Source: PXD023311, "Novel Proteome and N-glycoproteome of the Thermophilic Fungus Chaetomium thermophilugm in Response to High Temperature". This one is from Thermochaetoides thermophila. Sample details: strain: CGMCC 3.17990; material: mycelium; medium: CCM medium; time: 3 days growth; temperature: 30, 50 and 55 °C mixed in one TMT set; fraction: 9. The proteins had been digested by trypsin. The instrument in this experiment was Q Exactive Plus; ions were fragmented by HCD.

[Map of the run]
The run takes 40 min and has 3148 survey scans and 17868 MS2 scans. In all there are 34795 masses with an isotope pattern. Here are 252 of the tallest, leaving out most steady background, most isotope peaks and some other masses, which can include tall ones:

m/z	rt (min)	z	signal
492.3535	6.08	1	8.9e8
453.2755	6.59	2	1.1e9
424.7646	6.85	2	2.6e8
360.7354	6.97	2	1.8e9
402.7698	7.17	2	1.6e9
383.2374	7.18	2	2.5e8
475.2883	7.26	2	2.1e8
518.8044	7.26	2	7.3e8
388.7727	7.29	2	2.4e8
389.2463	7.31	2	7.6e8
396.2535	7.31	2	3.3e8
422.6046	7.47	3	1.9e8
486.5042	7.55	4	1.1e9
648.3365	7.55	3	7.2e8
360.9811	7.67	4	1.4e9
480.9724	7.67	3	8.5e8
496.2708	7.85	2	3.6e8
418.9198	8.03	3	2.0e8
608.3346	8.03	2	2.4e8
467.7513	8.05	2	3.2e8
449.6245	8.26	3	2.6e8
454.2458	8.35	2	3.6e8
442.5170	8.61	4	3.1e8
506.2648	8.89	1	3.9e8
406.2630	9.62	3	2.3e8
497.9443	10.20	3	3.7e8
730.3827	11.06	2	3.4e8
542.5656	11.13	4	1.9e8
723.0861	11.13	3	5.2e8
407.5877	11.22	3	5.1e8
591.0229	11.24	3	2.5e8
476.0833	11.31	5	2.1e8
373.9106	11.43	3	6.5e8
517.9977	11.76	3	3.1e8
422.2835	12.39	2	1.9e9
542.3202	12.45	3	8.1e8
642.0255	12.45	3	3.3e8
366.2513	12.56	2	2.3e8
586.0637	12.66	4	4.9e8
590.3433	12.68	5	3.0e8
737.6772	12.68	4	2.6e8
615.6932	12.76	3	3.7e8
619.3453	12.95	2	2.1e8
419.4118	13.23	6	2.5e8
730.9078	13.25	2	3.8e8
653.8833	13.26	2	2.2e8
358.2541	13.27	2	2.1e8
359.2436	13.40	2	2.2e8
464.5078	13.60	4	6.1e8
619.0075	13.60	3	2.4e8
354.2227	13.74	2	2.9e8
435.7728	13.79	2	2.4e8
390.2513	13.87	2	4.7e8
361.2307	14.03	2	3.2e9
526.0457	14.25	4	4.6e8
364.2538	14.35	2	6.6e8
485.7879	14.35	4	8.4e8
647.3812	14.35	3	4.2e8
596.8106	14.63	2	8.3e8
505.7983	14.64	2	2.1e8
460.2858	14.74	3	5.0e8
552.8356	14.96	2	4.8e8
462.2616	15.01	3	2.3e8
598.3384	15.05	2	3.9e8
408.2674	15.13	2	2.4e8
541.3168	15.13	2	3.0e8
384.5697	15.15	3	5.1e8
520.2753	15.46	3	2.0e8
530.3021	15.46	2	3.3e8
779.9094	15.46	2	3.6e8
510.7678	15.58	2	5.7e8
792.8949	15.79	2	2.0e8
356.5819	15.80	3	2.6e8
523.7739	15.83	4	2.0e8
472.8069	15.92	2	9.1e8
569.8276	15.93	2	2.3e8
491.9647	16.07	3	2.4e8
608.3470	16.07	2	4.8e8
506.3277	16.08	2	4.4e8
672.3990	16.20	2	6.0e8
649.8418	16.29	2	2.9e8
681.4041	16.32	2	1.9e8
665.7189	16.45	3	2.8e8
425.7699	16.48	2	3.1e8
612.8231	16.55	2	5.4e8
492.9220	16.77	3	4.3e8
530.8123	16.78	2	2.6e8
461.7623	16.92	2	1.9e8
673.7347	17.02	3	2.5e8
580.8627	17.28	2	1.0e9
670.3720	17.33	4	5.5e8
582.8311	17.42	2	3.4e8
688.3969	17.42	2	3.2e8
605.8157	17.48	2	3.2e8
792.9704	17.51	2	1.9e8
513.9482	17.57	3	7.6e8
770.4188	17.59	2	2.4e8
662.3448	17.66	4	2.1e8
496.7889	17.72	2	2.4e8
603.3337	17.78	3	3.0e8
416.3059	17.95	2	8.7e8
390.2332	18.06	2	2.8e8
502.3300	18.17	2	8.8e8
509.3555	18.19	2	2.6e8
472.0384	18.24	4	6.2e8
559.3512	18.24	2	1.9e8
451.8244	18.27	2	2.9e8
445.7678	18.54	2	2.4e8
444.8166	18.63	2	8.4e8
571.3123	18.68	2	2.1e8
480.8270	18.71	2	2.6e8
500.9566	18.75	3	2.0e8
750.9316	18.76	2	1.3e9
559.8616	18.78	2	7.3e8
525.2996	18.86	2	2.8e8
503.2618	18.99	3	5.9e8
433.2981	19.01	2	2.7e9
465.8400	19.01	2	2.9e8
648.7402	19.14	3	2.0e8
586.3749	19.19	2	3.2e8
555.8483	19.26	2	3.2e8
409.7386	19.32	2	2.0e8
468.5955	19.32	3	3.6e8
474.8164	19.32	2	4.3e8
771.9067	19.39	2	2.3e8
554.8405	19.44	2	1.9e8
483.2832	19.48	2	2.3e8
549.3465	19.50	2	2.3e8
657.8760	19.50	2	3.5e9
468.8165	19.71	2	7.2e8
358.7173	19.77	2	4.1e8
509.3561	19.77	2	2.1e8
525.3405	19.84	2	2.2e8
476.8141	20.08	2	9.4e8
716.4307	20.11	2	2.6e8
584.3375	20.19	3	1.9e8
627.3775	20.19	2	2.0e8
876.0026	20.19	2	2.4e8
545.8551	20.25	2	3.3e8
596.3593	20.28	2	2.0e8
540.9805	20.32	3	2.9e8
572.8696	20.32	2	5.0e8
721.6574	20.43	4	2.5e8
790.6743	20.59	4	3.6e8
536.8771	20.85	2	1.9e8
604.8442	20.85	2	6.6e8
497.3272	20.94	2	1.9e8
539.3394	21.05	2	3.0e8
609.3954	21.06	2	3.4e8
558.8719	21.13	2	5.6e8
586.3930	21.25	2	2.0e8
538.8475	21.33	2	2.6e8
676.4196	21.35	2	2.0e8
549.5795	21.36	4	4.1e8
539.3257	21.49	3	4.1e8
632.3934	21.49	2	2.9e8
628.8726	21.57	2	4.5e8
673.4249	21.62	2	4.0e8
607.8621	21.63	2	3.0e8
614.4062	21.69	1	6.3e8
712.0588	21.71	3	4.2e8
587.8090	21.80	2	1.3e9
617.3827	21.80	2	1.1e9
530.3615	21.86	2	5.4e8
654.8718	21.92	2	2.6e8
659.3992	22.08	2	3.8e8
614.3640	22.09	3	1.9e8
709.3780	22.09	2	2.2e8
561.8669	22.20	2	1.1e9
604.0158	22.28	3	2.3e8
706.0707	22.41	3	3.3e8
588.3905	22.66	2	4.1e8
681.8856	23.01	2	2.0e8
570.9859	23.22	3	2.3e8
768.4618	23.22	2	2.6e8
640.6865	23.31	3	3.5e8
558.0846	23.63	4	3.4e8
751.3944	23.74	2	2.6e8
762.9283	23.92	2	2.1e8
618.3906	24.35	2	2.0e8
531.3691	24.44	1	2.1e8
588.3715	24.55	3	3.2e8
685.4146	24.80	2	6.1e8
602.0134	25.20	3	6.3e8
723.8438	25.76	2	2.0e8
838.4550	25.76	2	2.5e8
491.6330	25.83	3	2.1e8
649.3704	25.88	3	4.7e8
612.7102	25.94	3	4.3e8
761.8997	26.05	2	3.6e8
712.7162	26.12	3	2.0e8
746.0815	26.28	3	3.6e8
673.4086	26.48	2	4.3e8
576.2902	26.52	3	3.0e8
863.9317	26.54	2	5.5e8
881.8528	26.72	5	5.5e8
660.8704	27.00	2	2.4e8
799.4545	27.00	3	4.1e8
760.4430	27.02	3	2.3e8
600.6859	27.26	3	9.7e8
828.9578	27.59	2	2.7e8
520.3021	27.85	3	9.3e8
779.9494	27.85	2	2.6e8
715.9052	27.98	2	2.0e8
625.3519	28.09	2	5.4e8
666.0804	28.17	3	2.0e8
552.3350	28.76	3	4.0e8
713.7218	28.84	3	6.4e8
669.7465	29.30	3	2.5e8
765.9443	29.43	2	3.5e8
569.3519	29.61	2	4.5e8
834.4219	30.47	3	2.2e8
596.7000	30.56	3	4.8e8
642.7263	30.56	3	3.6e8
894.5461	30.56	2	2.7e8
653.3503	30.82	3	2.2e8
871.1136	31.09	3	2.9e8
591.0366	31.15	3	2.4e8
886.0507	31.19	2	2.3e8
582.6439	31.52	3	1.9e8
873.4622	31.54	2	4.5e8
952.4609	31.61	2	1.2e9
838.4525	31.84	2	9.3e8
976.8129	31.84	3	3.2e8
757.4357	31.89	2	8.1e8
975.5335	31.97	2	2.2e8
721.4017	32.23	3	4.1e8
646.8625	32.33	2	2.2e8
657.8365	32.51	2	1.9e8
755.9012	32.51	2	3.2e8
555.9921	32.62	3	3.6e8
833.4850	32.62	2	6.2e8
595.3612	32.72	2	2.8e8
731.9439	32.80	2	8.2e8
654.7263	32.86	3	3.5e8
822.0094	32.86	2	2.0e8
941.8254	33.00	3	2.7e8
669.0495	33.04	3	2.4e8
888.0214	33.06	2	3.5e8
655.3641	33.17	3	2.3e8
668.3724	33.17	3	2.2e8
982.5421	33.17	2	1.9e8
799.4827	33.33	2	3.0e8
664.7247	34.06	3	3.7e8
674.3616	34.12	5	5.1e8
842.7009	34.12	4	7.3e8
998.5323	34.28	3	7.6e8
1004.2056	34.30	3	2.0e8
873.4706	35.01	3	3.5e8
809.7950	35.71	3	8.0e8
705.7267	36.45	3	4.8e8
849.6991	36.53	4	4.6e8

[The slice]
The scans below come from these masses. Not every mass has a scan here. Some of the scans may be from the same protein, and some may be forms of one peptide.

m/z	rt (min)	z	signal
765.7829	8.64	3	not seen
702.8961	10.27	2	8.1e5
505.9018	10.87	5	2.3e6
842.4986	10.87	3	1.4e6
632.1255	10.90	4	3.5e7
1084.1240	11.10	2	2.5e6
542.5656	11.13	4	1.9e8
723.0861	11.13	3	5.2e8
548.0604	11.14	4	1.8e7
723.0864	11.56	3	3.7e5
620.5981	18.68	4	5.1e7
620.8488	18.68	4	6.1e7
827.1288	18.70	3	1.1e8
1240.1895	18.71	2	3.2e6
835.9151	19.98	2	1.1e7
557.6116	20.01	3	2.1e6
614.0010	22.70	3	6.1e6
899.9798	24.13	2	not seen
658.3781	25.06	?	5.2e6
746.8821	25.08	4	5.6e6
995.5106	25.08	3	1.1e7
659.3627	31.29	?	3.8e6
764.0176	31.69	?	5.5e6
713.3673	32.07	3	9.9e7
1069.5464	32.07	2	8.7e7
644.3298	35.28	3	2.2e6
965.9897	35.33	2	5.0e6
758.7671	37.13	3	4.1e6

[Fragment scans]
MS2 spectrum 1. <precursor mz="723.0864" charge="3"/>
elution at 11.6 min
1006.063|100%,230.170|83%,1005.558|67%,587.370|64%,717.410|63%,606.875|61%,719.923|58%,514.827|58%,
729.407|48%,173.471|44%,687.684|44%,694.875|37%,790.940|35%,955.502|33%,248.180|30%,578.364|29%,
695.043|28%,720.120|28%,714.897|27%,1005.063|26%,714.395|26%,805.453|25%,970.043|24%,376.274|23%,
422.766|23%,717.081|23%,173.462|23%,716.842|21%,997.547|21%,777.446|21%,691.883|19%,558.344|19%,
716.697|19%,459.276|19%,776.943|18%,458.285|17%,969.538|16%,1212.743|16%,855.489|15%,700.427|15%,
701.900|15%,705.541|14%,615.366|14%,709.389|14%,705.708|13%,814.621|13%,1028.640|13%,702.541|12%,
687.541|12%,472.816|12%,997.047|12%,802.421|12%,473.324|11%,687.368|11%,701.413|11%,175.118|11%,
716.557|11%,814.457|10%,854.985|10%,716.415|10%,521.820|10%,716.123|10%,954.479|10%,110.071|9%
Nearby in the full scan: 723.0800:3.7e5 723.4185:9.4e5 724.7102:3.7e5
Candidate sequences:
1. [TMT6plex]-TQVGNPEGPNK[TMT6plex]PNK[TMT6plex] (high)
Protein: Fructose-bisphosphate aldolase (CTHT_0050360, G0SD09, Chaetomium thermophilum)
Annotated peaks: 230.170 (intact tag), 587.370 (y3), 717.410 (parent-NH3+++), 606.875 (y7++), 719.923 (y9++), 729.407 (b5), 790.940 (b11++), 955.502 (b7), 578.364 (y6++), 805.453 (y11++), 376.274 (y1), 717.081 (parent-H2O+++), 777.446 (y10++ M+1), 558.344 (b3), 459.276 (b2), 776.943 (y10++), 1212.743 (y7), 855.489 (y12++ M+1), 615.366 (b4), 472.816 (y4++), 701.413 (a5), 854.985 (y12++)

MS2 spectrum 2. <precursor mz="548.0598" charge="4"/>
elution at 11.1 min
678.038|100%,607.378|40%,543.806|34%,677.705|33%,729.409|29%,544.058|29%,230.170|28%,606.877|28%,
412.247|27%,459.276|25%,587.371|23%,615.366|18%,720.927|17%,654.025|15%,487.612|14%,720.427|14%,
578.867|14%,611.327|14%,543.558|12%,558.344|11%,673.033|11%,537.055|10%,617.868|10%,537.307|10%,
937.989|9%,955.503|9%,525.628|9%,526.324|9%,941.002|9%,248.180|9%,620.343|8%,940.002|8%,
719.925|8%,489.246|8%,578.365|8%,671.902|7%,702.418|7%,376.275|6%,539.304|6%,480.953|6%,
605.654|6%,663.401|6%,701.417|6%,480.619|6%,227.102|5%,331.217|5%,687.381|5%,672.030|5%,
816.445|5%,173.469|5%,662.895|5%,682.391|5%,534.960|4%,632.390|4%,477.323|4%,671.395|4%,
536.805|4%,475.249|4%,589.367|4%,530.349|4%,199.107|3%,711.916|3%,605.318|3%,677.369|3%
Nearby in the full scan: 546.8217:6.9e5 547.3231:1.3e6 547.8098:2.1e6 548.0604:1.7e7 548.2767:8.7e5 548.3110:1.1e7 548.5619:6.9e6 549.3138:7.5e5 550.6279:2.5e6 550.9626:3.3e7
Candidate sequences: not identified

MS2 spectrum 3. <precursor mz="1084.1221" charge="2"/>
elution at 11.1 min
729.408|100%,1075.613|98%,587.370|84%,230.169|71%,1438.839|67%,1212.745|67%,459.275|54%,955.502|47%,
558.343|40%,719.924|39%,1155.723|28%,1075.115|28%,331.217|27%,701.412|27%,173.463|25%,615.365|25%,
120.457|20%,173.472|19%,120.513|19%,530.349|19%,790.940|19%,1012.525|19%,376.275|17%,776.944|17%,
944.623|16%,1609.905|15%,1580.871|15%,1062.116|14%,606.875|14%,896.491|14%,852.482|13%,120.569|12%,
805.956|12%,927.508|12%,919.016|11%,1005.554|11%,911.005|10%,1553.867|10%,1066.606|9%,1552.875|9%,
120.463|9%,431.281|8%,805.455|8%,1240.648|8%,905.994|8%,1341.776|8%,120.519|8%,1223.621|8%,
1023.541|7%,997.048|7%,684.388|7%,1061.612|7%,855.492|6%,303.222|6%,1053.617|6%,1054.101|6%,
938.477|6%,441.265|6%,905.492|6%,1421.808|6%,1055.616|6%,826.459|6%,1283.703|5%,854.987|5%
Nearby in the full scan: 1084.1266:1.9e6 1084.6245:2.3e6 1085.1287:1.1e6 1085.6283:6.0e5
Same neutral mass as scan 1, at another charge and at about the same time. Shared peaks include that scan's y1, y3, y7, y7++, y9++, y10++, y11++ and y12++.
Candidate sequences:
1. [TMT6plex]-TQVGNPEGPNK[TMT6plex]PNK[TMT6plex] (high)
Protein: Fructose-bisphosphate aldolase (CTHT_0050360, G0SD09, Chaetomium thermophilum)
Annotated peaks: 729.408 (b5), 1075.613 (parent-NH3++), 587.370 (y3), 230.169 (intact tag), 1438.839 (y9), 1212.745 (y7), 459.275 (b2), 955.502 (b7), 558.343 (b3), 719.924 (y9++), 1155.723 (y6), 1075.115 (parent-H2O++), 331.217 (b1), 701.412 (a5), 615.365 (b4), 530.349 (a3), 790.940 (b11++), 1012.525 (b8), 376.275 (y1), 776.944 (y10++), 944.623 (y4), 1609.905 (y11), 1580.871 (b11), 606.875 (y7++), 896.491 (b13++), 805.956 (y11++ M+1), 927.508 (a7), 919.016 (y13++), 1553.867 (y10 M+1), 1552.875 (y10), 431.281 (a2), 805.455 (y11++), 1341.776 (y8), 1223.621 (b10), 855.492 (y12++ M+1), 303.222 (a1), 938.477 (b7-NH3), 441.265 (b2-H2O), 1421.808 (y9-NH3), 826.459 (b6), 854.987 (y12++)

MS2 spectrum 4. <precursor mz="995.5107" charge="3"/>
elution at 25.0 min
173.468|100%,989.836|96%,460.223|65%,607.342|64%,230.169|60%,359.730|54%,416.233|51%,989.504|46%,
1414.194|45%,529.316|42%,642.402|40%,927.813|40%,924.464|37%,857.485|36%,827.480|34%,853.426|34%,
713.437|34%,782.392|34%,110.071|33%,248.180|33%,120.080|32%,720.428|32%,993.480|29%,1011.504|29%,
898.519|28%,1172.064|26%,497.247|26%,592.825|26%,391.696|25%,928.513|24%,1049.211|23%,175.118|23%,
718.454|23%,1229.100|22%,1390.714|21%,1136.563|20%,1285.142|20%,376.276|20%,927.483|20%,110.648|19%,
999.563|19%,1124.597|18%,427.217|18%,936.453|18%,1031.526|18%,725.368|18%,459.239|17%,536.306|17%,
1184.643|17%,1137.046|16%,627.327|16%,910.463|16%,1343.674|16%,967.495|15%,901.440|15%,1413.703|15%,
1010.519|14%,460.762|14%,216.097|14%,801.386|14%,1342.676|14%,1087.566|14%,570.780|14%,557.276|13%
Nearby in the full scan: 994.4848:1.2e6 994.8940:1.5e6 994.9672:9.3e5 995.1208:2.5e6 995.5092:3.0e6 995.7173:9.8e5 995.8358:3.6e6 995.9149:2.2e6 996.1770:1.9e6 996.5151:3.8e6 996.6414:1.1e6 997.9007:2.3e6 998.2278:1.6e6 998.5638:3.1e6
Candidate sequences:
1. [TMT6plex]-ADILANATNATGSSNTGFESDWK[TMT6plex]R (high)
Protein: Uncharacterized protein (CTHT_0069290, G0SHA3, Chaetomium thermophilum)
Annotated peaks: 989.836 (parent-NH3+++), 230.169 (intact tag), 359.730 (y3++), 416.233 (b2), 989.504 (parent-H2O+++), 529.316 (b3), 642.402 (b4), 827.480 (b6), 713.437 (b5), 120.080 (Imm-F), 993.480 (y16++), 898.519 (b7), 1172.064 (y20++), 175.118 (y1), 718.454 (y3), 1285.142 (y22++), 999.563 (b8), 936.453 (y15++), 1184.643 (b10), 627.327 (y8++), 460.762 (y5++)

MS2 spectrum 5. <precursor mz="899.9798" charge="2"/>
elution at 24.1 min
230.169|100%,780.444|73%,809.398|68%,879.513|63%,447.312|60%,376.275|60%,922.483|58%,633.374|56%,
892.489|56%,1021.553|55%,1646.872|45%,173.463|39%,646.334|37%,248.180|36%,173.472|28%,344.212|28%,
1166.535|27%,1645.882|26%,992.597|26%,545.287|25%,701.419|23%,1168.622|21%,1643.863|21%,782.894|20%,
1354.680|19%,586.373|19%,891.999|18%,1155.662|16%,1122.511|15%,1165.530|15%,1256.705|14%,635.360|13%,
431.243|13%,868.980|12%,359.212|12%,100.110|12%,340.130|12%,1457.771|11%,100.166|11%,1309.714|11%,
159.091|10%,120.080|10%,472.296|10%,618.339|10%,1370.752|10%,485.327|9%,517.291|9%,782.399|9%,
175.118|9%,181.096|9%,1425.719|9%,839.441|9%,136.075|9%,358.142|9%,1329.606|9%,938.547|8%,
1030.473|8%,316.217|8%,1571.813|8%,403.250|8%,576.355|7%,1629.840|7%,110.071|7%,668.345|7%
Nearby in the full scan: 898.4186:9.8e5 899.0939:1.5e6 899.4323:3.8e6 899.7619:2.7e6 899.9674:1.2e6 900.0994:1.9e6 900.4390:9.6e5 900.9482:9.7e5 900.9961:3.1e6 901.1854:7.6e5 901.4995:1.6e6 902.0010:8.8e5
Candidate sequences: unidentified

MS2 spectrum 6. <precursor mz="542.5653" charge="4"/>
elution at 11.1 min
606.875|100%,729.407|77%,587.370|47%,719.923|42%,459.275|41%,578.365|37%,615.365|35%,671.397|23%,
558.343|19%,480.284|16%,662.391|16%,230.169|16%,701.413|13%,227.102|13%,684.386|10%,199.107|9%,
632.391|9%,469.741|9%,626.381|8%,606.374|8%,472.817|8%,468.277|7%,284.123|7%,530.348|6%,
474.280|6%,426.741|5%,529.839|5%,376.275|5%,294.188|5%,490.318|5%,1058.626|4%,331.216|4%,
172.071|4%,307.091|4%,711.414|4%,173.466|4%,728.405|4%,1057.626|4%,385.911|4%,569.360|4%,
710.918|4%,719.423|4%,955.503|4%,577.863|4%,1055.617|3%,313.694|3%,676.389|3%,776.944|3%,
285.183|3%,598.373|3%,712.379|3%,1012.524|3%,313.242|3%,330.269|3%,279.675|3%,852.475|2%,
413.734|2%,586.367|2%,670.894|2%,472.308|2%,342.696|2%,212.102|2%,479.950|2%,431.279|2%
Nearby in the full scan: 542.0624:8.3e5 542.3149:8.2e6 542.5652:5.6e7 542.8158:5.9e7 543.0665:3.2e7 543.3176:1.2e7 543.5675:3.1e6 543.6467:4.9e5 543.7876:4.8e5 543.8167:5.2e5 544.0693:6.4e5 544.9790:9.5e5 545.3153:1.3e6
Same neutral mass as scan 3, in a different charge state and at about the same time. The peaks in common include scan 3's b5, b7, b8, y1, y3, y7++, y9++ and y10++.
Candidate sequences:
1. [TMT6plex]-TQVGNPEGPNK[TMT6plex]PNK[TMT6plex] (high)
Protein: Fructose-bisphosphate aldolase (CTHT_0050360, G0SD09, Chaetomium thermophilum)
Annotated peaks: 606.875 (y7++), 729.407 (b5), 587.370 (y3), 719.923 (y9++), 459.275 (b2), 578.365 (y6++), 615.365 (b4), 671.397 (y8++), 558.343 (b3), 480.284 (y9+++), 662.391 (y8-H2O++), 230.169 (intact tag), 701.413 (a5), 227.102 (internal-PE), 199.107 (internal-PE-CO), 626.381 (internal-GPNK[TMT6plex]), 472.817 (y4++), 284.123 (internal-PEG), 530.348 (a3), 529.839 (y5++), 376.275 (y1), 294.188 (y3++), 490.318 (y2), 331.216 (b1), 172.071 (internal-GN), 711.414 (y9-NH3++), 385.911 (y6+++), 569.360 (y3-H2O), 710.918 (y9-H2O++), 955.503 (b7), 776.944 (y10++), 712.379 (b5-NH3), 1012.524 (b8), 852.475 (internal-PEGPNK[TMT6plex]), 472.308 (y2-H2O), 212.102 (internal-NP), 431.279 (a2)

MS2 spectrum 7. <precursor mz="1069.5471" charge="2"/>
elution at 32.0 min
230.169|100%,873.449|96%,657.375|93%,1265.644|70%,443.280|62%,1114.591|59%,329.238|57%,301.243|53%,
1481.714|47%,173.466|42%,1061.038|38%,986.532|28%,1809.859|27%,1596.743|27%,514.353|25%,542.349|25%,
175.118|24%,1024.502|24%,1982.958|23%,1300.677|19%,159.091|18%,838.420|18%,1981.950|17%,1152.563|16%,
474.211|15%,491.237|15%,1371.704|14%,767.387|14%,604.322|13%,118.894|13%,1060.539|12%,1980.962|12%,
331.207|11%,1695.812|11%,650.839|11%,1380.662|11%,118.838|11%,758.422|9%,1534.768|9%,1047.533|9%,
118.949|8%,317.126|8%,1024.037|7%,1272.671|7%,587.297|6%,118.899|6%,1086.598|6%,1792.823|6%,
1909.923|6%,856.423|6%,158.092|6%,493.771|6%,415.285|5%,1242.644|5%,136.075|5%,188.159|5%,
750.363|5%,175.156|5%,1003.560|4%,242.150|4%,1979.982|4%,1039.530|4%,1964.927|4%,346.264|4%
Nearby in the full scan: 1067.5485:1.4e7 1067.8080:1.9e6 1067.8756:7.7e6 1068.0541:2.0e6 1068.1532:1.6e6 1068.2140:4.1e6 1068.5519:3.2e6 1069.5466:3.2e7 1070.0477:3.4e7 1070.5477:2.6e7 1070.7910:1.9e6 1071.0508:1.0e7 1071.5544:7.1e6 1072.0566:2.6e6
Candidate sequences:
1. [TMT6plex]-VNVDTDLQWAYLC[Carbamidomethyl]GVR (high)
Protein: Fructose-bisphosphate aldolase (CTHT_0050360, G0SD09, Chaetomium thermophilum)
Annotated peaks: 230.169 (intact tag), 873.449 (b6), 657.375 (b4), 1265.644 (y10), 443.280 (b2), 1114.591 (b8), 329.238 (b1), 301.243 (a1), 1481.714 (y12), 1061.038 (parent-NH3++), 986.532 (b7), 1809.859 (y15), 1596.743 (y13), 514.353 (a3), 542.349 (b3), 175.118 (y1), 1024.502 (y8), 1300.677 (b9), 159.091 (Imm-W), 838.420 (y7), 1152.563 (y9), 474.211 (y4-NH3), 491.237 (y4), 1371.704 (b10), 767.387 (y6), 604.322 (y5), 1060.539 (parent-H2O++), 331.207 (y3), 1695.812 (y14), 1380.662 (y11), 758.422 (b5), 1534.768 (b11), 317.126 (internal-C[Carbamidomethyl]GV), 1272.671 (a9), 587.297 (y5-NH3), 1086.598 (a8), 1792.823 (y15-NH3), 856.423 (b6-NH3), 158.092 (y1-NH3), 415.285 (a2), 136.075 (Imm-Y), 750.363 (y6-NH3), 242.150 (internal-LQ)

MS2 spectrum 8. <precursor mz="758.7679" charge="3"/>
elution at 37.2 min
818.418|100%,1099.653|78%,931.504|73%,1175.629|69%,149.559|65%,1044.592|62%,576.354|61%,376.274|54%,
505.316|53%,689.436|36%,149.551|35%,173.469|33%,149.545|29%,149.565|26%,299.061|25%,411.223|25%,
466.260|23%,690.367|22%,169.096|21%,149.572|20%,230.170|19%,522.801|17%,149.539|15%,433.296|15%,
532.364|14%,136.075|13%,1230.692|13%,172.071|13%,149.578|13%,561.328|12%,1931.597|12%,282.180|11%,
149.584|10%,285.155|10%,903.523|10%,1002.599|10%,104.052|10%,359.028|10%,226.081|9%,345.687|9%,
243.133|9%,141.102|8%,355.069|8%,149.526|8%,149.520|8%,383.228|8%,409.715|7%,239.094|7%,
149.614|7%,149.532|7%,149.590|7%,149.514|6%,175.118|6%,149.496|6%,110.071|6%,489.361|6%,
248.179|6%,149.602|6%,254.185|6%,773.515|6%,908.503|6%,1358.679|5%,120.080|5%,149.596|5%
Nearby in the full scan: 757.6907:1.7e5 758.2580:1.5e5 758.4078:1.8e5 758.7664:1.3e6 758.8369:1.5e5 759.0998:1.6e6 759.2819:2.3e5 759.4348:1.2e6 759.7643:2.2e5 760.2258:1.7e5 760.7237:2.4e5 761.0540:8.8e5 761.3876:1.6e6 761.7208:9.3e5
Candidate sequences:
1. [TMT6plex]-LSMEQILMPAIELAEK[TMT6plex] (high)
Protein: Gamma-glutamyltransferase-like protein (CTHT_0061780, G0SFE7, Chaetomium thermophilum)
Annotated peaks: 818.418 (b5), 1099.653 (y8), 931.504 (b6), 1175.629 (b8), 1044.592 (b7), 576.354 (y3), 376.274 (y1), 505.316 (y2), 689.436 (y4), 411.223 (internal-PAIE), 690.367 (b4), 169.096 (internal-PA), 230.170 (intact tag), 1230.692 (y9), 561.328 (b3), 282.180 (internal-PAI), 1002.599 (y7), 104.052 (Imm-M), 243.133 (internal-IE), 141.102 (internal-PA-CO)

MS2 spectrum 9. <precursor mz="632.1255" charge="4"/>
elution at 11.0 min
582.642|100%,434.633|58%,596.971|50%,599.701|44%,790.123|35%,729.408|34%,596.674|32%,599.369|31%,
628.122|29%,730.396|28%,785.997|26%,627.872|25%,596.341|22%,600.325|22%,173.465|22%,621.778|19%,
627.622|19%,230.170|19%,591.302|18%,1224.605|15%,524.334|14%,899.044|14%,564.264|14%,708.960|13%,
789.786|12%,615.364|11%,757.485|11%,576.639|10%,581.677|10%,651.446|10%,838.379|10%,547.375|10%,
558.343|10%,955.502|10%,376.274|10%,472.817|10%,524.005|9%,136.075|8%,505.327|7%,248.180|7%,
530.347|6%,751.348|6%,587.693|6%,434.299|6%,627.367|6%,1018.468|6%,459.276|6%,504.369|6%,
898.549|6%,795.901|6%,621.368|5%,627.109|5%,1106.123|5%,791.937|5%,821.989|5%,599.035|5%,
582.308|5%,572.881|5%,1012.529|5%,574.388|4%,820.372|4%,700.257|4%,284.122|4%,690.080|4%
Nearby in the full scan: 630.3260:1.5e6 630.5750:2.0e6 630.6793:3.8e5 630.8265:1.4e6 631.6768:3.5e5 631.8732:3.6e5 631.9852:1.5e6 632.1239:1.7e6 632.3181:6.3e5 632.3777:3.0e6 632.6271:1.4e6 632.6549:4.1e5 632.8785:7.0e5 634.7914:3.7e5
Against scan 1, the neutral mass is about 358.24 Da heavier. The peaks in common include that scan's b2, b3, b4, b5, b7 and y1. Shifted by that mass, divided by the ion's charge: that scan's y6++ to 757.485 (y7++ here), y7++ to 785.997 (y8++ here), y9++ to 899.044 (y10++ here).
Candidate sequences:
1. [TMT6plex]-TQVGNPEGPN[Deamidated]K[TMT6plex]PNK[TMT6plex]K[TMT6plex] (high)
Protein: Fructose-bisphosphate aldolase (CTHT_0050360, G0SD09, Chaetomium thermophilum)
Annotated peaks: 434.633 (y5+++), 599.701 (y10+++), 729.408 (b5), 628.122 (parent-NH3++++ M+1), 785.997 (y8++), 627.872 (parent-NH3++++), 627.622 (parent-H2O++++), 230.170 (intact tag), 1224.605 (b10), 524.334 (y8+++), 899.044 (y10++), 708.960 (y6++), 615.364 (b4), 757.485 (y7++), 651.446 (y5++), 558.343 (b3), 955.502 (b7), 376.274 (y1), 472.817 (y4++), 505.327 (y7+++), 530.347 (a3), 627.367 (internal-GPN[Deamidated]K[TMT6plex]), 459.276 (b2), 1012.529 (b8), 284.122 (internal-PEG)

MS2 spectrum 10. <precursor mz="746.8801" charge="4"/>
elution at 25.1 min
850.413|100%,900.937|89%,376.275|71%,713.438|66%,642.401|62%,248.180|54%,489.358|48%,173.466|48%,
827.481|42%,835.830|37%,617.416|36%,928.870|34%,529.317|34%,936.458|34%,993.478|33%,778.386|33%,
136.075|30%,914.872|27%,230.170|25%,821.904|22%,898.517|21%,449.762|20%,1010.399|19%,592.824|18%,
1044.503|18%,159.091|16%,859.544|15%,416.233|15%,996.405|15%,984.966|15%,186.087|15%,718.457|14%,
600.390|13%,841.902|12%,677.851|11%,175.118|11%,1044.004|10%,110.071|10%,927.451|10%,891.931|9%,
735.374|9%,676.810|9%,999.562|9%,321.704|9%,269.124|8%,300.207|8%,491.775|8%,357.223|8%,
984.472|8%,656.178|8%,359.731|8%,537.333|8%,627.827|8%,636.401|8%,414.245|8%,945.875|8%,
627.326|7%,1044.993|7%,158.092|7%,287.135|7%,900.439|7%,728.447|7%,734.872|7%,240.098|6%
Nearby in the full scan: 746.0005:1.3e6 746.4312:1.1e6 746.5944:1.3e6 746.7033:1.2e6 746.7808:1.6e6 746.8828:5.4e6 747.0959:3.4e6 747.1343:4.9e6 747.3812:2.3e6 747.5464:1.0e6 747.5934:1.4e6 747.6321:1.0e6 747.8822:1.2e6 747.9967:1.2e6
The same neutral mass as scan 4, in a different charge state and at about the same time. The peaks in common include that scan's b7, b8, y1, y3, y3++, y8++, y15++ and y16++.
Candidate sequences:
1. [TMT6plex]-ADILANATNATGSSNTGFESDWK[TMT6plex]R (high)
Protein: Uncharacterized protein (CTHT_0069290, G0SHA3, Chaetomium thermophilum)
Annotated peaks: 850.413 (y13++), 900.937 (y14++), 713.438 (b5), 642.401 (b4), 827.481 (b6), 529.317 (b3), 936.458 (y15++), 993.478 (y16++), 778.386 (y11++), 230.170 (intact tag), 821.904 (y12++), 898.517 (b7), 1044.503 (y17++ M+1), 159.091 (Imm-W), 416.233 (b2), 984.966 (y16-NH3++), 186.087 (internal-AN), 718.457 (y3), 841.902 (y13-NH3++), 677.851 (y9++), 175.118 (y1), 1044.004 (y17++), 927.451 (y15-H2O++), 891.931 (y14-H2O++), 735.374 (y10++ M+1), 999.562 (b8), 269.124 (internal-NAT-H2O), 984.472 (y16-H2O++), 359.731 (y3++), 627.827 (y8++ M+1), 627.326 (y8++), 158.092 (y1-NH3), 287.135 (internal-NAT), 734.872 (y10++)

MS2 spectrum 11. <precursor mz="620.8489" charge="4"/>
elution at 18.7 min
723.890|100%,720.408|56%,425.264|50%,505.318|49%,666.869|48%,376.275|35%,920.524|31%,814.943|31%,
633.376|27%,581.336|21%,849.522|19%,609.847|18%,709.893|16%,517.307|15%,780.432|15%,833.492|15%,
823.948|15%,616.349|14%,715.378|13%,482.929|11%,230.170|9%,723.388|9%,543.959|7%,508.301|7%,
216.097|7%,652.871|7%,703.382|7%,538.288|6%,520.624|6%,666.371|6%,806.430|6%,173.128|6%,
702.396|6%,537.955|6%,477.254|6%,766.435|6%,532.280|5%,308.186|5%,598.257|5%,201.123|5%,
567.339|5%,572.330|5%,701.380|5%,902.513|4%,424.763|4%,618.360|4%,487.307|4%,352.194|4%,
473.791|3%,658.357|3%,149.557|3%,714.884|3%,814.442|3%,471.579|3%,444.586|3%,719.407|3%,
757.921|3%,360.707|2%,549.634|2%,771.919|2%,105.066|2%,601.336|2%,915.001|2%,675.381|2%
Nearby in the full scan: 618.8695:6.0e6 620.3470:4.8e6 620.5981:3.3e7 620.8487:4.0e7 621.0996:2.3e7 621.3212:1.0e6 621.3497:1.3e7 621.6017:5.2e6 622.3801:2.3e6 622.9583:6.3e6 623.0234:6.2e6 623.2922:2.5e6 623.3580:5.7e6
Candidate sequences:
1. [TMT6plex]-K[TMT6plex]FDPSQGNNISLSQEK[TMT6plex] with an M+1 precursor (high)
Protein: Putative GTP-binding protein (CTHT_0004810, G0RXZ2, Chaetomium thermophilum)
Annotated peaks: 723.890 (b9++), 720.408 (y4), 425.264 (b3++), 505.318 (y2), 666.869 (b8++), 376.275 (y1), 920.524 (y6), 814.943 (b11-H2O++), 633.376 (y3), 581.336 (b6++), 849.522 (b3), 609.847 (b7++), 517.307 (b5++), 780.432 (b10++), 833.492 (y5), 823.948 (b11++), 715.378 (b9-NH3++), 230.170 (intact tag), 508.301 (b5-H2O++), 216.097 (internal-SQ), 703.382 (y4-NH3), 173.128 (internal-IS-CO), 702.396 (y4-H2O), 308.186 (y3-H2O++), 598.257 (internal-PSQGNN), 201.123 (internal-IS), 572.330 (b6-H2O++), 902.513 (y6-H2O), 487.307 (y2-H2O), 352.194 (y4-NH3++), 473.791 (b4++), 658.357 (b8-NH3++), 714.884 (b9-H2O++), 360.707 (y4++), 771.919 (b10-NH3++), 601.336 (b7-NH3++), 915.001 (b13-H2O++)

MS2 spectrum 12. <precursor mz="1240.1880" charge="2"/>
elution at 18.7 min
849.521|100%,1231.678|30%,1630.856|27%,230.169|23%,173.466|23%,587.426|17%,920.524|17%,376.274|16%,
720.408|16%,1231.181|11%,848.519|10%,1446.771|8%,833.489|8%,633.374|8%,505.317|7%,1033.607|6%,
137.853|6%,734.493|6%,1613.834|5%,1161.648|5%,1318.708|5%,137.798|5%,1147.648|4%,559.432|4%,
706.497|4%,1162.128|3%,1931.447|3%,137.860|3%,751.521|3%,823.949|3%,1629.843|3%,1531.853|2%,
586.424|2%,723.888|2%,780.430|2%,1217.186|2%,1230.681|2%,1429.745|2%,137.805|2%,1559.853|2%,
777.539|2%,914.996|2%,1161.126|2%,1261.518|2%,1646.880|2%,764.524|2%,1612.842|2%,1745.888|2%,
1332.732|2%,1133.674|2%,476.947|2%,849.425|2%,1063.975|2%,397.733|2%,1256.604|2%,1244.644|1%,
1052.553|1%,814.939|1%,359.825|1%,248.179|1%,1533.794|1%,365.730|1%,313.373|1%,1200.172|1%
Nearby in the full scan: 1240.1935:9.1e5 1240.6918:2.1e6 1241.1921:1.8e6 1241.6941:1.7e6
Candidate sequences:
1. [TMT6plex]-K[TMT6plex]FDPSQGNNISLSQEK[TMT6plex] (high)
Protein: Putative GTP-binding protein (CTHT_0004810, G0RXZ2, Chaetomium thermophilum)
Annotated peaks: 849.521 (b3), 1231.678 (parent-NH3++), 1630.856 (y13), 230.169 (intact tag), 587.426 (b1), 920.524 (y6), 376.274 (y1), 720.408 (y4), 1231.181 (parent-H2O++), 1446.771 (b9), 833.489 (y5), 633.374 (y3), 505.317 (y2), 1033.607 (b5), 734.493 (b2), 1613.834 (y13-NH3), 1318.708 (y10), 1147.648 (y8), 559.432 (a1), 706.497 (a2), 823.949 (b11++), 1531.853 (a10), 723.888 (b9++), 780.430 (b10++), 1429.745 (b9-NH3), 1559.853 (b10), 914.996 (b13-H2O++), 1646.880 (b11), 1612.842 (y13-H2O), 1745.888 (y14), 1332.732 (b8), 1052.553 (b15++), 814.939 (b11-H2O++), 1533.794 (y12)

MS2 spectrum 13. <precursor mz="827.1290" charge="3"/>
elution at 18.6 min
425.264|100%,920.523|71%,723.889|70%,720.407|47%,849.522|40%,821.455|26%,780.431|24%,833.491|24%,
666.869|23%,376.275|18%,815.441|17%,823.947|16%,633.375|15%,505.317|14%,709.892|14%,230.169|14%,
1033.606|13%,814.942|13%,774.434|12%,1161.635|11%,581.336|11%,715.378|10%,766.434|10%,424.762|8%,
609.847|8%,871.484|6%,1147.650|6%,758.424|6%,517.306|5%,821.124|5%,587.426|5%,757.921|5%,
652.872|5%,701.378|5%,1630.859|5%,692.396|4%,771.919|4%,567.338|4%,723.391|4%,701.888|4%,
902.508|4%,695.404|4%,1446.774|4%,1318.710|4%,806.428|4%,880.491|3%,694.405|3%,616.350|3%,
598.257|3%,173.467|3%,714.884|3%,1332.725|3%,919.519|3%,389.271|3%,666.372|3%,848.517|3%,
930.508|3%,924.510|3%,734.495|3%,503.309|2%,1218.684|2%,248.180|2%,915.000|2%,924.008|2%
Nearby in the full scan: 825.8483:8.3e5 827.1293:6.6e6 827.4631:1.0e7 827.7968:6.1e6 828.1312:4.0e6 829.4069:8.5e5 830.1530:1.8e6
Same neutral mass as scan 12, in a different charge state and at about the same time. Shared peaks include scan 12's y2, y3, y4, y5, y6, y8, y10 and y13.
Candidate sequences:
1. [TMT6plex]-K[TMT6plex]FDPSQGNNISLSQEK[TMT6plex] (high)
Protein: Putative GTP-binding protein (CTHT_0004810, G0RXZ2, Chaetomium thermophilum)
Annotated peaks: 425.264 (b3++), 920.523 (y6), 723.889 (b9++), 720.407 (y4), 849.522 (b3), 821.455 (parent-NH3+++), 780.431 (b10++), 833.491 (y5), 666.869 (b8++), 376.275 (y1), 815.441 (b11-NH3++), 823.947 (b11++), 633.375 (y3), 505.317 (y2), 230.169 (intact tag), 1033.606 (b5), 814.942 (b11-H2O++), 581.336 (b6++), 715.378 (b9-NH3++), 609.847 (b7++), 871.484 (b12-H2O++), 1147.650 (y8), 517.306 (b5++), 821.124 (parent-H2O+++), 587.426 (b1), 1630.859 (y13), 771.919 (b10-NH3++), 902.508 (y6-H2O), 1446.774 (b9), 1318.710 (y10), 880.491 (b12++), 616.350 (y3-NH3), 598.257 (internal-PSQGNN), 714.884 (b9-H2O++), 1332.725 (b8), 924.510 (b13++ M+1), 734.495 (b2), 1218.684 (b7), 915.000 (b13-H2O++), 924.008 (b13++)

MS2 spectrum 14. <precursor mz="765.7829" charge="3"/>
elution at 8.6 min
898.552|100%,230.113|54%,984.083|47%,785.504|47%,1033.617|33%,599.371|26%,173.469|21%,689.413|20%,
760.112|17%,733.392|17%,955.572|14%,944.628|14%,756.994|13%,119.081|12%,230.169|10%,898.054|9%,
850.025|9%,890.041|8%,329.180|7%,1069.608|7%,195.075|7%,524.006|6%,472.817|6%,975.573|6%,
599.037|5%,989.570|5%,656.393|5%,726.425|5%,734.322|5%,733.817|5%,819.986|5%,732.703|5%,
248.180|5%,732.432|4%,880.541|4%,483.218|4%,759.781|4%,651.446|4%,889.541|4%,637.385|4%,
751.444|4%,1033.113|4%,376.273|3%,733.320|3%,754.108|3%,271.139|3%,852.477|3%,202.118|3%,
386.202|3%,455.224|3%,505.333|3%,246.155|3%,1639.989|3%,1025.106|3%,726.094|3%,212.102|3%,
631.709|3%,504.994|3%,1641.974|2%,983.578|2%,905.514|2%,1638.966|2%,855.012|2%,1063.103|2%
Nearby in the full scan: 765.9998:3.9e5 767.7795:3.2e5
Relative to scan 9, the neutral mass is about 230.15 Da lighter. Shared peaks include scan 9's y1, y4++ and y5++.
Candidate sequences:
1. TQVGNPEGPNK[TMT6plex]PNK[TMT6plex]K[TMT6plex] (high)
Protein: Fructose-bisphosphate aldolase (CTHT_0050360, G0SD09, Chaetomium thermophilum)
Annotated peaks: 898.552 (y10++), 230.113 (b2), 984.083 (y12++), 785.504 (y8++), 1033.617 (y13++), 689.413 (y13+++), 760.112 (parent-NH3+++), 955.572 (y11++), 944.628 (y4), 756.994 (y7++), 230.169 (intact tag), 850.025 (y9++), 890.041 (y10-NH3++), 329.180 (b3), 472.817 (y4++), 975.573 (y12-NH3++), 656.393 (y12+++), 483.218 (b5-NH3), 759.781 (parent-H2O+++), 651.446 (y5++), 889.541 (y10-H2O++), 376.273 (y1), 271.139 (internal-VGN), 852.477 (internal-PEGPNK[TMT6plex]), 202.118 (a2), 386.202 (b4), 1025.106 (y13-NH3++), 212.102 (b2-H2O)

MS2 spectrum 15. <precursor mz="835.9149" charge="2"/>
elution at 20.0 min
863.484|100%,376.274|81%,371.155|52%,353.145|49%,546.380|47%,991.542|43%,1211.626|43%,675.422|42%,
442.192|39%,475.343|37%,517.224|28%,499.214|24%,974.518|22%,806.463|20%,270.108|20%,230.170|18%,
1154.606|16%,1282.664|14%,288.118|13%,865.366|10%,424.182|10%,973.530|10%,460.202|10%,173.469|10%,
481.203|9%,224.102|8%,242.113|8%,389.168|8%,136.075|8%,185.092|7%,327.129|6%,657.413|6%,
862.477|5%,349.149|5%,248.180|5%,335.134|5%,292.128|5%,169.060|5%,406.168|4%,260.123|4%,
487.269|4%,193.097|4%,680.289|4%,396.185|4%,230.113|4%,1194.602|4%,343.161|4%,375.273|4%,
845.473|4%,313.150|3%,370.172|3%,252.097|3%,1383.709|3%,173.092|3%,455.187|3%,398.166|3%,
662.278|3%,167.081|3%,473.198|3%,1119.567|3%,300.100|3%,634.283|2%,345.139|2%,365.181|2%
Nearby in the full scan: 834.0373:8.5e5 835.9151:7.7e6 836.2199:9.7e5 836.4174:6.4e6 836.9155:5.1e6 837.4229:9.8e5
Candidate sequences:
1. [Acetyl]-SGTTAGYQGMEAVK[TMT6plex] (high)
Protein: Uncharacterized protein (CTHT_0069290, G0SHA3, Chaetomium thermophilum)
Annotated peaks: 863.484 (y6), 376.274 (y1), 371.155 (b4-H2O), 546.380 (y3), 991.542 (y7), 1211.626 (y9), 675.422 (y4), 442.192 (b5-H2O), 475.343 (y2), 517.224 (b6), 499.214 (b6-H2O), 974.518 (y7-NH3), 806.463 (y5), 270.108 (b3-H2O), 230.170 (intact tag), 1154.606 (y8), 1282.664 (y10), 288.118 (b3), 865.366 (b9), 973.530 (y7-H2O), 460.202 (b5), 389.168 (b4), 136.075 (Imm-Y), 657.413 (y4-H2O), 349.149 (internal-GYQ), 292.128 (internal-YQ), 169.060 (b2-H2O), 406.168 (internal-GYQG), 260.123 (a3), 487.269 (y7-H2O++), 680.289 (b7), 230.113 (internal-TAG), 1194.602 (y9-NH3), 845.473 (y6-H2O), 1383.709 (y11), 173.092 (internal-TA), 662.278 (b7-H2O)

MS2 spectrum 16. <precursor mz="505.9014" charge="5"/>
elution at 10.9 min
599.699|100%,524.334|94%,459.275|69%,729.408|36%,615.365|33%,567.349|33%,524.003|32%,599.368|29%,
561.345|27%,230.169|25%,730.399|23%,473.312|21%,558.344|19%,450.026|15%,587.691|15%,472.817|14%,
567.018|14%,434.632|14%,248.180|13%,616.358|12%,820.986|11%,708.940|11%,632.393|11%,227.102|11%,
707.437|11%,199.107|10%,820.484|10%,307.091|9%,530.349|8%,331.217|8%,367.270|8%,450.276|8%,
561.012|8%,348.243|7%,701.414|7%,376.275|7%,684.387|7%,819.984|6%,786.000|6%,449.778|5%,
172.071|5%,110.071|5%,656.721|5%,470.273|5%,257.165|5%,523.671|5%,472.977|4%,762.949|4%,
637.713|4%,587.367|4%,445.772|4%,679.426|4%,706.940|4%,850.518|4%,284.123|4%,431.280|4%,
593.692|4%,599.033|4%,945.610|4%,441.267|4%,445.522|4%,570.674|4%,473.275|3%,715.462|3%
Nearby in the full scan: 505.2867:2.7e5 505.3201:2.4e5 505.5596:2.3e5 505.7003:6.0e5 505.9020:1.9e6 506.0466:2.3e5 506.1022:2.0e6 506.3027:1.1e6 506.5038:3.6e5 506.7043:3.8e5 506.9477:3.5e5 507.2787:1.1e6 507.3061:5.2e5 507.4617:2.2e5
The same neutral mass as scan 9, in a different charge state and at about the same time. A modification may sit on another residue here, which would move the fragments between the two sites. Recurring here: scan 9's b2, b3, b4, b5, y1, y8++, y8+++ and y10+++.
Candidate sequences:
1. [TMT6plex]-TQVGNPEGPNK[TMT6plex]PN[Deamidated]K[TMT6plex]K[TMT6plex] (medium)
2. [TMT6plex]-TQVGNPEGPN[Deamidated]K[TMT6plex]PNK[TMT6plex]K[TMT6plex] (very low)
Protein: Fructose-bisphosphate aldolase (CTHT_0050360, G0SD09, Chaetomium thermophilum)
Annotated peaks (first sequence): 599.699 (y10+++), 524.334 (y8+++), 459.275 (b2), 729.408 (b5), 615.365 (b4), 567.349 (y9+++), 230.169 (intact tag), 473.312 (y4++), 558.344 (b3), 227.102 (internal-PE), 199.107 (internal-PE-CO), 530.349 (a3), 331.217 (b1), 367.270 (y2++), 701.414 (a5), 376.275 (y1), 684.387 (internal-NK[TMT6plex]PN[Deamidated]), 786.000 (y8++), 172.071 (internal-GN), 656.721 (y12+++), 472.977 (y6+++), 637.713 (y11+++), 587.367 (a4), 850.518 (y9++), 284.123 (internal-PEG), 431.280 (a2), 945.610 (y4), 441.267 (b2-H2O)

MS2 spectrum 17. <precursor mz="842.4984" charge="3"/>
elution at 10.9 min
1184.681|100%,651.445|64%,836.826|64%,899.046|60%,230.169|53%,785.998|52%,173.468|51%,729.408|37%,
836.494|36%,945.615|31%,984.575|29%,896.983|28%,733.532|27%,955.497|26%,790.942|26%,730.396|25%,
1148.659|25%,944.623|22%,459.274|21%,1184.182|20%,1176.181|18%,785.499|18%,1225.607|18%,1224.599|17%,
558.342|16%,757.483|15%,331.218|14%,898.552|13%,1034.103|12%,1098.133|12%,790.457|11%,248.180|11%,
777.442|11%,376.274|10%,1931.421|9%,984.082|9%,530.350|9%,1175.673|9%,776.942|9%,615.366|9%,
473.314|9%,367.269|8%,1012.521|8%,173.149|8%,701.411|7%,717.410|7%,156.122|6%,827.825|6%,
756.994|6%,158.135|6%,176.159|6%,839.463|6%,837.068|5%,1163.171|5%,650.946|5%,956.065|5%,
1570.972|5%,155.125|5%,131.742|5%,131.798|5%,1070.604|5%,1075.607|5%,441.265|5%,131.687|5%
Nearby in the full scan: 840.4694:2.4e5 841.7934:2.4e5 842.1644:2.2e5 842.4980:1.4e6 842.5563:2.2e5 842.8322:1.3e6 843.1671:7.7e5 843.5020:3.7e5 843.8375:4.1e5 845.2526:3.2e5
Same neutral mass as scan 9, at another charge and at about the same time. Shared peaks include that scan's b7, b8, b10, y1, y5++, y7++, y8++ and y10++.
Candidate sequences:
1. [TMT6plex]-TQVGNPEGPN[Deamidated]K[TMT6plex]PNK[TMT6plex]K[TMT6plex] (medium)
2. [TMT6plex]-TQVGNPEGPNK[TMT6plex]PN[Deamidated]K[TMT6plex]K[TMT6plex] (very low)
Protein: Fructose-bisphosphate aldolase (CTHT_0050360, G0SD09, Chaetomium thermophilum)
Annotated peaks (first sequence): 651.445 (y5++), 836.826 (parent-NH3+++), 899.046 (y10++), 230.169 (intact tag), 785.998 (y8++), 729.408 (b5), 836.494 (parent-H2O+++), 984.575 (y12++), 896.983 (b13++), 733.532 (y2), 955.497 (b7), 944.623 (y4), 459.274 (b2), 1225.607 (b10 M+1), 1224.599 (b10), 558.342 (b3), 757.483 (y7++), 331.218 (b1), 1034.103 (y13++), 1098.133 (y14++), 376.274 (y1), 530.350 (a3), 615.366 (b4), 367.269 (y2++), 1012.521 (b8), 701.411 (a5), 956.065 (y11++), 1570.972 (y8), 1075.607 (b14++), 441.265 (b2-H2O)

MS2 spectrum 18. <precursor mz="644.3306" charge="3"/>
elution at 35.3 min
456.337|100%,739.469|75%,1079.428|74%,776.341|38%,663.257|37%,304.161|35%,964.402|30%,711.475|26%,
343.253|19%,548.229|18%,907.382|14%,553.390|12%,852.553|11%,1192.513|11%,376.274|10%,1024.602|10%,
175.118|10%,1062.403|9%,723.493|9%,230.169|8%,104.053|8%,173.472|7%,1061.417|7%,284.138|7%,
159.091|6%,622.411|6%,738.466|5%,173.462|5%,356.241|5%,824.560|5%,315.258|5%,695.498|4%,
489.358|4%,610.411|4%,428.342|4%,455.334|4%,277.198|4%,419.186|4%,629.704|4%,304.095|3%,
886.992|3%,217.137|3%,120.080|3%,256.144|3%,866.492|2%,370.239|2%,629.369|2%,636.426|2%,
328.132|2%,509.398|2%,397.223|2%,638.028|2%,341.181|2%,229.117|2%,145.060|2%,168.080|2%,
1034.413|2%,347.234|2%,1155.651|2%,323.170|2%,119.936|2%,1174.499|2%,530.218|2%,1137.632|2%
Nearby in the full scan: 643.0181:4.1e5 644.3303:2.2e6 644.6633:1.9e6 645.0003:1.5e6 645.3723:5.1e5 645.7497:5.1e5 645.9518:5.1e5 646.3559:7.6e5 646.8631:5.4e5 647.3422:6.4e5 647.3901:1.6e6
Candidate sequences:
1. [TMT6plex]-LLPWLDGMLDEDER (high)
Protein: Fructose-bisphosphate aldolase (CTHT_0050360, G0SD09, Chaetomium thermophilum)
Annotated peaks: 456.337 (b2), 739.469 (b4), 1079.428 (y9), 776.341 (y6), 663.257 (y5), 304.161 (y2), 964.402 (y8), 711.475 (a4), 343.253 (b1), 548.229 (y4), 907.382 (y7), 553.390 (b3), 852.553 (b5), 1192.513 (y10), 1024.602 (b7), 175.118 (y1), 1062.403 (y9-NH3), 230.169 (intact tag), 104.053 (Imm-M), 1061.417 (y9-H2O), 284.138 (internal-PW), 159.091 (Imm-W), 824.560 (a5), 315.258 (a1), 428.342 (a2), 419.186 (y3), 304.095 (internal-DGM), 256.144 (internal-PW-CO), 397.223 (internal-LPW), 229.117 (internal-LD), 1155.651 (b8), 1174.499 (y10-H2O), 530.218 (y4-H2O), 1137.632 (b8-H2O)

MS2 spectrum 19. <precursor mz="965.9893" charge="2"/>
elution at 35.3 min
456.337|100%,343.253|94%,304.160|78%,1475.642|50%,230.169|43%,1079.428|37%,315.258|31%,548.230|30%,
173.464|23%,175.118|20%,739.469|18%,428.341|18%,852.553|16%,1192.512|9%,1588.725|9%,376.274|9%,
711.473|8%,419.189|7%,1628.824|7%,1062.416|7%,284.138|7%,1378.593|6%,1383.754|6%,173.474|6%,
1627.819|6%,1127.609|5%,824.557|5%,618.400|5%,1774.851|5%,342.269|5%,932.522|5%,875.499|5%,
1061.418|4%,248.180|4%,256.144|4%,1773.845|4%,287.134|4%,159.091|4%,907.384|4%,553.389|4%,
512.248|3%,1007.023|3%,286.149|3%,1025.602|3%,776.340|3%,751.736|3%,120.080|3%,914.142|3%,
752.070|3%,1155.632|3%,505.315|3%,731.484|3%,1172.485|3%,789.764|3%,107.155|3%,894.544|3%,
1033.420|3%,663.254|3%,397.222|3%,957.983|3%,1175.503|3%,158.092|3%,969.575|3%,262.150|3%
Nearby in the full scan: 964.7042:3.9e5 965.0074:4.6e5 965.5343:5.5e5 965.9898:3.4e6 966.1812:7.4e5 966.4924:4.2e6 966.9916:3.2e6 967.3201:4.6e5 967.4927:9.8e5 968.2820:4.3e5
Same neutral mass as scan 18, in a different charge state and at about the same time. Shared peaks include scan 18's y2, y3, y4, y5, y6, y7, y9 and y10.
Candidate sequences:
1. [TMT6plex]-LLPWLDGMLDEDER (high)
Protein: Fructose-bisphosphate aldolase (CTHT_0050360, G0SD09, Chaetomium thermophilum)
Annotated peaks: 456.337 (b2), 343.253 (b1), 304.160 (y2), 1475.642 (y12), 230.169 (intact tag), 1079.428 (y9), 315.258 (a1), 548.230 (y4), 175.118 (y1), 739.469 (b4), 428.341 (a2), 852.553 (b5), 1192.512 (y10), 1588.725 (y13), 711.473 (a4), 419.189 (y3), 1628.824 (b12 M+1), 284.138 (internal-PW), 1378.593 (y11), 1383.754 (b10), 1627.819 (b12), 824.557 (a5), 1061.418 (y9-H2O), 256.144 (internal-PW-CO), 287.134 (y2-NH3), 159.091 (Imm-W), 907.384 (y7), 553.389 (b3), 512.248 (internal-PWLD), 286.149 (y2-H2O), 776.340 (y6), 1155.632 (b8), 663.254 (y5), 397.222 (internal-LPW), 158.092 (y1-NH3)

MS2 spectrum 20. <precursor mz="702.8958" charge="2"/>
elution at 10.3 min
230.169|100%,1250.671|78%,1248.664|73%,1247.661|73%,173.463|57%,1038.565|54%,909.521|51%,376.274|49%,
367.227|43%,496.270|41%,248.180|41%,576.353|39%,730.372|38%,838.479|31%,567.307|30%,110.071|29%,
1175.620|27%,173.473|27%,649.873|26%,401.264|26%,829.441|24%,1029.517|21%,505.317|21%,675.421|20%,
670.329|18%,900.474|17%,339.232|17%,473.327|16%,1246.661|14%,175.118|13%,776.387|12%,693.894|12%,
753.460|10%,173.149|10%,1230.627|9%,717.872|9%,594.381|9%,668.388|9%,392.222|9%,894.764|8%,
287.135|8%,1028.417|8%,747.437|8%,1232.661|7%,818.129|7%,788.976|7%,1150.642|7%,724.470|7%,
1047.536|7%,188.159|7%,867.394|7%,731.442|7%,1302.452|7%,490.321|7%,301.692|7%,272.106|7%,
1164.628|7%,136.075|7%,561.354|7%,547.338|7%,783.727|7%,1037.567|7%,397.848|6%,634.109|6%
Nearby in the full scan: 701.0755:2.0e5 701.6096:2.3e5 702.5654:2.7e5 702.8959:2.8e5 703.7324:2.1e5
Candidate sequences:
1. [TMT6plex]-HQ[Deamidated]AYVAEK[TMT6plex] (high)
Protein: Fructose-bisphosphate aldolase (CTHT_0050360, G0SD09, Chaetomium thermophilum)
Annotated peaks: 230.169 (intact tag), 1038.565 (y7), 909.521 (y6), 376.274 (y1), 367.227 (b1), 496.270 (b2), 576.353 (y3), 730.372 (b4), 838.479 (y5), 567.307 (b3), 110.071 (Imm-H), 829.441 (b5), 1029.517 (b7), 505.317 (y2), 675.421 (y4), 900.474 (b6), 339.232 (a1), 693.894 (parent-H2O++), 136.075 (Imm-Y)

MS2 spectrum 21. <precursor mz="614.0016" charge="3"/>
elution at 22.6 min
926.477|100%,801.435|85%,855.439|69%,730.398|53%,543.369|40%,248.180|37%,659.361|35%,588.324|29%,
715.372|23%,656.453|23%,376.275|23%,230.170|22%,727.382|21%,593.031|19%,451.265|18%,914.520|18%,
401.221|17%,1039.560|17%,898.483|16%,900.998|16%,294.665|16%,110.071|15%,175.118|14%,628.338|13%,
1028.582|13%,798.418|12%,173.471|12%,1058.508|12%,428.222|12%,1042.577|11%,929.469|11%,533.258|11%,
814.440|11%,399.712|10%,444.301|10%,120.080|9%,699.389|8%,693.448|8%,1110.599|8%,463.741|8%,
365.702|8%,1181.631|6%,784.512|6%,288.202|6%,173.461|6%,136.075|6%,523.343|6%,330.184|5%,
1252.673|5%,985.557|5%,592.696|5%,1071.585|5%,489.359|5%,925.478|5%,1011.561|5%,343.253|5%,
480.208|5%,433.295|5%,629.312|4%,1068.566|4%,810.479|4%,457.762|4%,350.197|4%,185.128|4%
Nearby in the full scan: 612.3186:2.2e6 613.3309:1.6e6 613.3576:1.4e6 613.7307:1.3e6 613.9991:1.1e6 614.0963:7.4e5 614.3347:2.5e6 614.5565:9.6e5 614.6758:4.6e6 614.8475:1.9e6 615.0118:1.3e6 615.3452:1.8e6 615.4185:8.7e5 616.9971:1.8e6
Candidate sequences:
1. [TMT6plex]-Q[Ammonia-loss]EASVAGAIAAAHYIR (medium)
Protein: Fructose-bisphosphate aldolase (CTHT_0050360, G0SD09, Chaetomium thermophilum), if the peptide is right
Annotated peaks: 926.477 (b8), 801.435 (y7), 855.439 (b7), 730.398 (y6), 659.361 (y5), 588.324 (y4), 230.170 (intact tag), 727.382 (b5), 451.265 (y3), 914.520 (y8), 401.221 (y7++), 1039.560 (b9), 898.483 (a8), 294.665 (y4++), 110.071 (Imm-H), 175.118 (y1), 798.418 (b6), 1042.577 (y10), 699.389 (a5), 1110.599 (b10), 365.702 (y6++), 1181.631 (b11), 288.202 (y2), 136.075 (Imm-Y), 330.184 (y5++), 1252.673 (b12), 985.557 (y9), 1011.561 (a9), 457.762 (y8++), 185.128 (internal-AI)

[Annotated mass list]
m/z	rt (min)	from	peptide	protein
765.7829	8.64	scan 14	TQVGNPEGPNK[TMT6plex]PNK[TMT6plex]K[TMT6plex]	Fructose-bisphosphate aldolase (G0SD09)
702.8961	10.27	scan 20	[TMT6plex]-HQ[Deamidated]AYVAEK[TMT6plex]	Fructose-bisphosphate aldolase (G0SD09)
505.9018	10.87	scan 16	[TMT6plex]-TQVGNPEGPNK[TMT6plex]PN[Deamidated]K[TMT6plex]K[TMT6plex] (site uncertain)	Fructose-bisphosphate aldolase (G0SD09)
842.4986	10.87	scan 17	[TMT6plex]-TQVGNPEGPN[Deamidated]K[TMT6plex]PNK[TMT6plex]K[TMT6plex] (site uncertain)	Fructose-bisphosphate aldolase (G0SD09)
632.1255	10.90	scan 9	[TMT6plex]-TQVGNPEGPN[Deamidated]K[TMT6plex]PNK[TMT6plex]K[TMT6plex]	Fructose-bisphosphate aldolase (G0SD09)
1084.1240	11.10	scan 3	[TMT6plex]-TQVGNPEGPNK[TMT6plex]PNK[TMT6plex]	Fructose-bisphosphate aldolase (G0SD09)
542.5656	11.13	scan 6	[TMT6plex]-TQVGNPEGPNK[TMT6plex]PNK[TMT6plex]	Fructose-bisphosphate aldolase (G0SD09)
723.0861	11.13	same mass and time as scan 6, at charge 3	[TMT6plex]-TQVGNPEGPNK[TMT6plex]PNK[TMT6plex]	Fructose-bisphosphate aldolase (G0SD09)
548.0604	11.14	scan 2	unknown	-
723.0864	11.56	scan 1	[TMT6plex]-TQVGNPEGPNK[TMT6plex]PNK[TMT6plex]	Fructose-bisphosphate aldolase (G0SD09)
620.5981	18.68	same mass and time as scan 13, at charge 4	[TMT6plex]-K[TMT6plex]FDPSQGNNISLSQEK[TMT6plex]	Putative GTP-binding protein (G0RXZ2)
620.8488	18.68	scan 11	[TMT6plex]-K[TMT6plex]FDPSQGNNISLSQEK[TMT6plex] with an M+1 precursor	Putative GTP-binding protein (G0RXZ2)
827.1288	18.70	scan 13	[TMT6plex]-K[TMT6plex]FDPSQGNNISLSQEK[TMT6plex]	Putative GTP-binding protein (G0RXZ2)
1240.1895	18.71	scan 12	[TMT6plex]-K[TMT6plex]FDPSQGNNISLSQEK[TMT6plex]	Putative GTP-binding protein (G0RXZ2)
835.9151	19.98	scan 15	[Acetyl]-SGTTAGYQGMEAVK[TMT6plex]	Uncharacterized protein (G0SHA3)
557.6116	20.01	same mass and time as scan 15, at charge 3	[Acetyl]-SGTTAGYQGMEAVK[TMT6plex]	Uncharacterized protein (G0SHA3)
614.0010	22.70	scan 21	[TMT6plex]-Q[Ammonia-loss]EASVAGAIAAAHYIR (uncertain)	Fructose-bisphosphate aldolase (G0SD09), if the peptide is right
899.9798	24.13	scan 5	unknown	-
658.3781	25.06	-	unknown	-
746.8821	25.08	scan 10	[TMT6plex]-ADILANATNATGSSNTGFESDWK[TMT6plex]R	Uncharacterized protein (G0SHA3)
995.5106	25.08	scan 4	[TMT6plex]-ADILANATNATGSSNTGFESDWK[TMT6plex]R	Uncharacterized protein (G0SHA3)
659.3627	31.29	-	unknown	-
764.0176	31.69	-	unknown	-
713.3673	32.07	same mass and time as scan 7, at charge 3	[TMT6plex]-VNVDTDLQWAYLC[Carbamidomethyl]GVR	Fructose-bisphosphate aldolase (G0SD09)
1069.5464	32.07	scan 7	[TMT6plex]-VNVDTDLQWAYLC[Carbamidomethyl]GVR	Fructose-bisphosphate aldolase (G0SD09)
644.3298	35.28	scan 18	[TMT6plex]-LLPWLDGMLDEDER	Fructose-bisphosphate aldolase (G0SD09)
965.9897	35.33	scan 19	[TMT6plex]-LLPWLDGMLDEDER	Fructose-bisphosphate aldolase (G0SD09)
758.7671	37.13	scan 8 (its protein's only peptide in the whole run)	[TMT6plex]-LSMEQILMPAIELAEK[TMT6plex]	Gamma-glutamyltransferase-like protein (G0SFE7) (rests on one peptide)

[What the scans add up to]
- Scans 1, 3, 6, 7, 9, 14, 16, 17, 18, 19 and 20: 5 peptides of Fructose-bisphosphate aldolase (CTHT_0050360, G0SD09, Chaetomium thermophilum). These scans cover residues 118-131, 227-234, 264-279 and 291-305 of its 337 residues. Scan 21 may belong here too.
- Scans 4, 10 and 15: 2 peptides of Uncharacterized protein (CTHT_0069290, G0SHA3, Chaetomium thermophilum). These scans cover residues 2-15 and 153-176 of its 479 residues.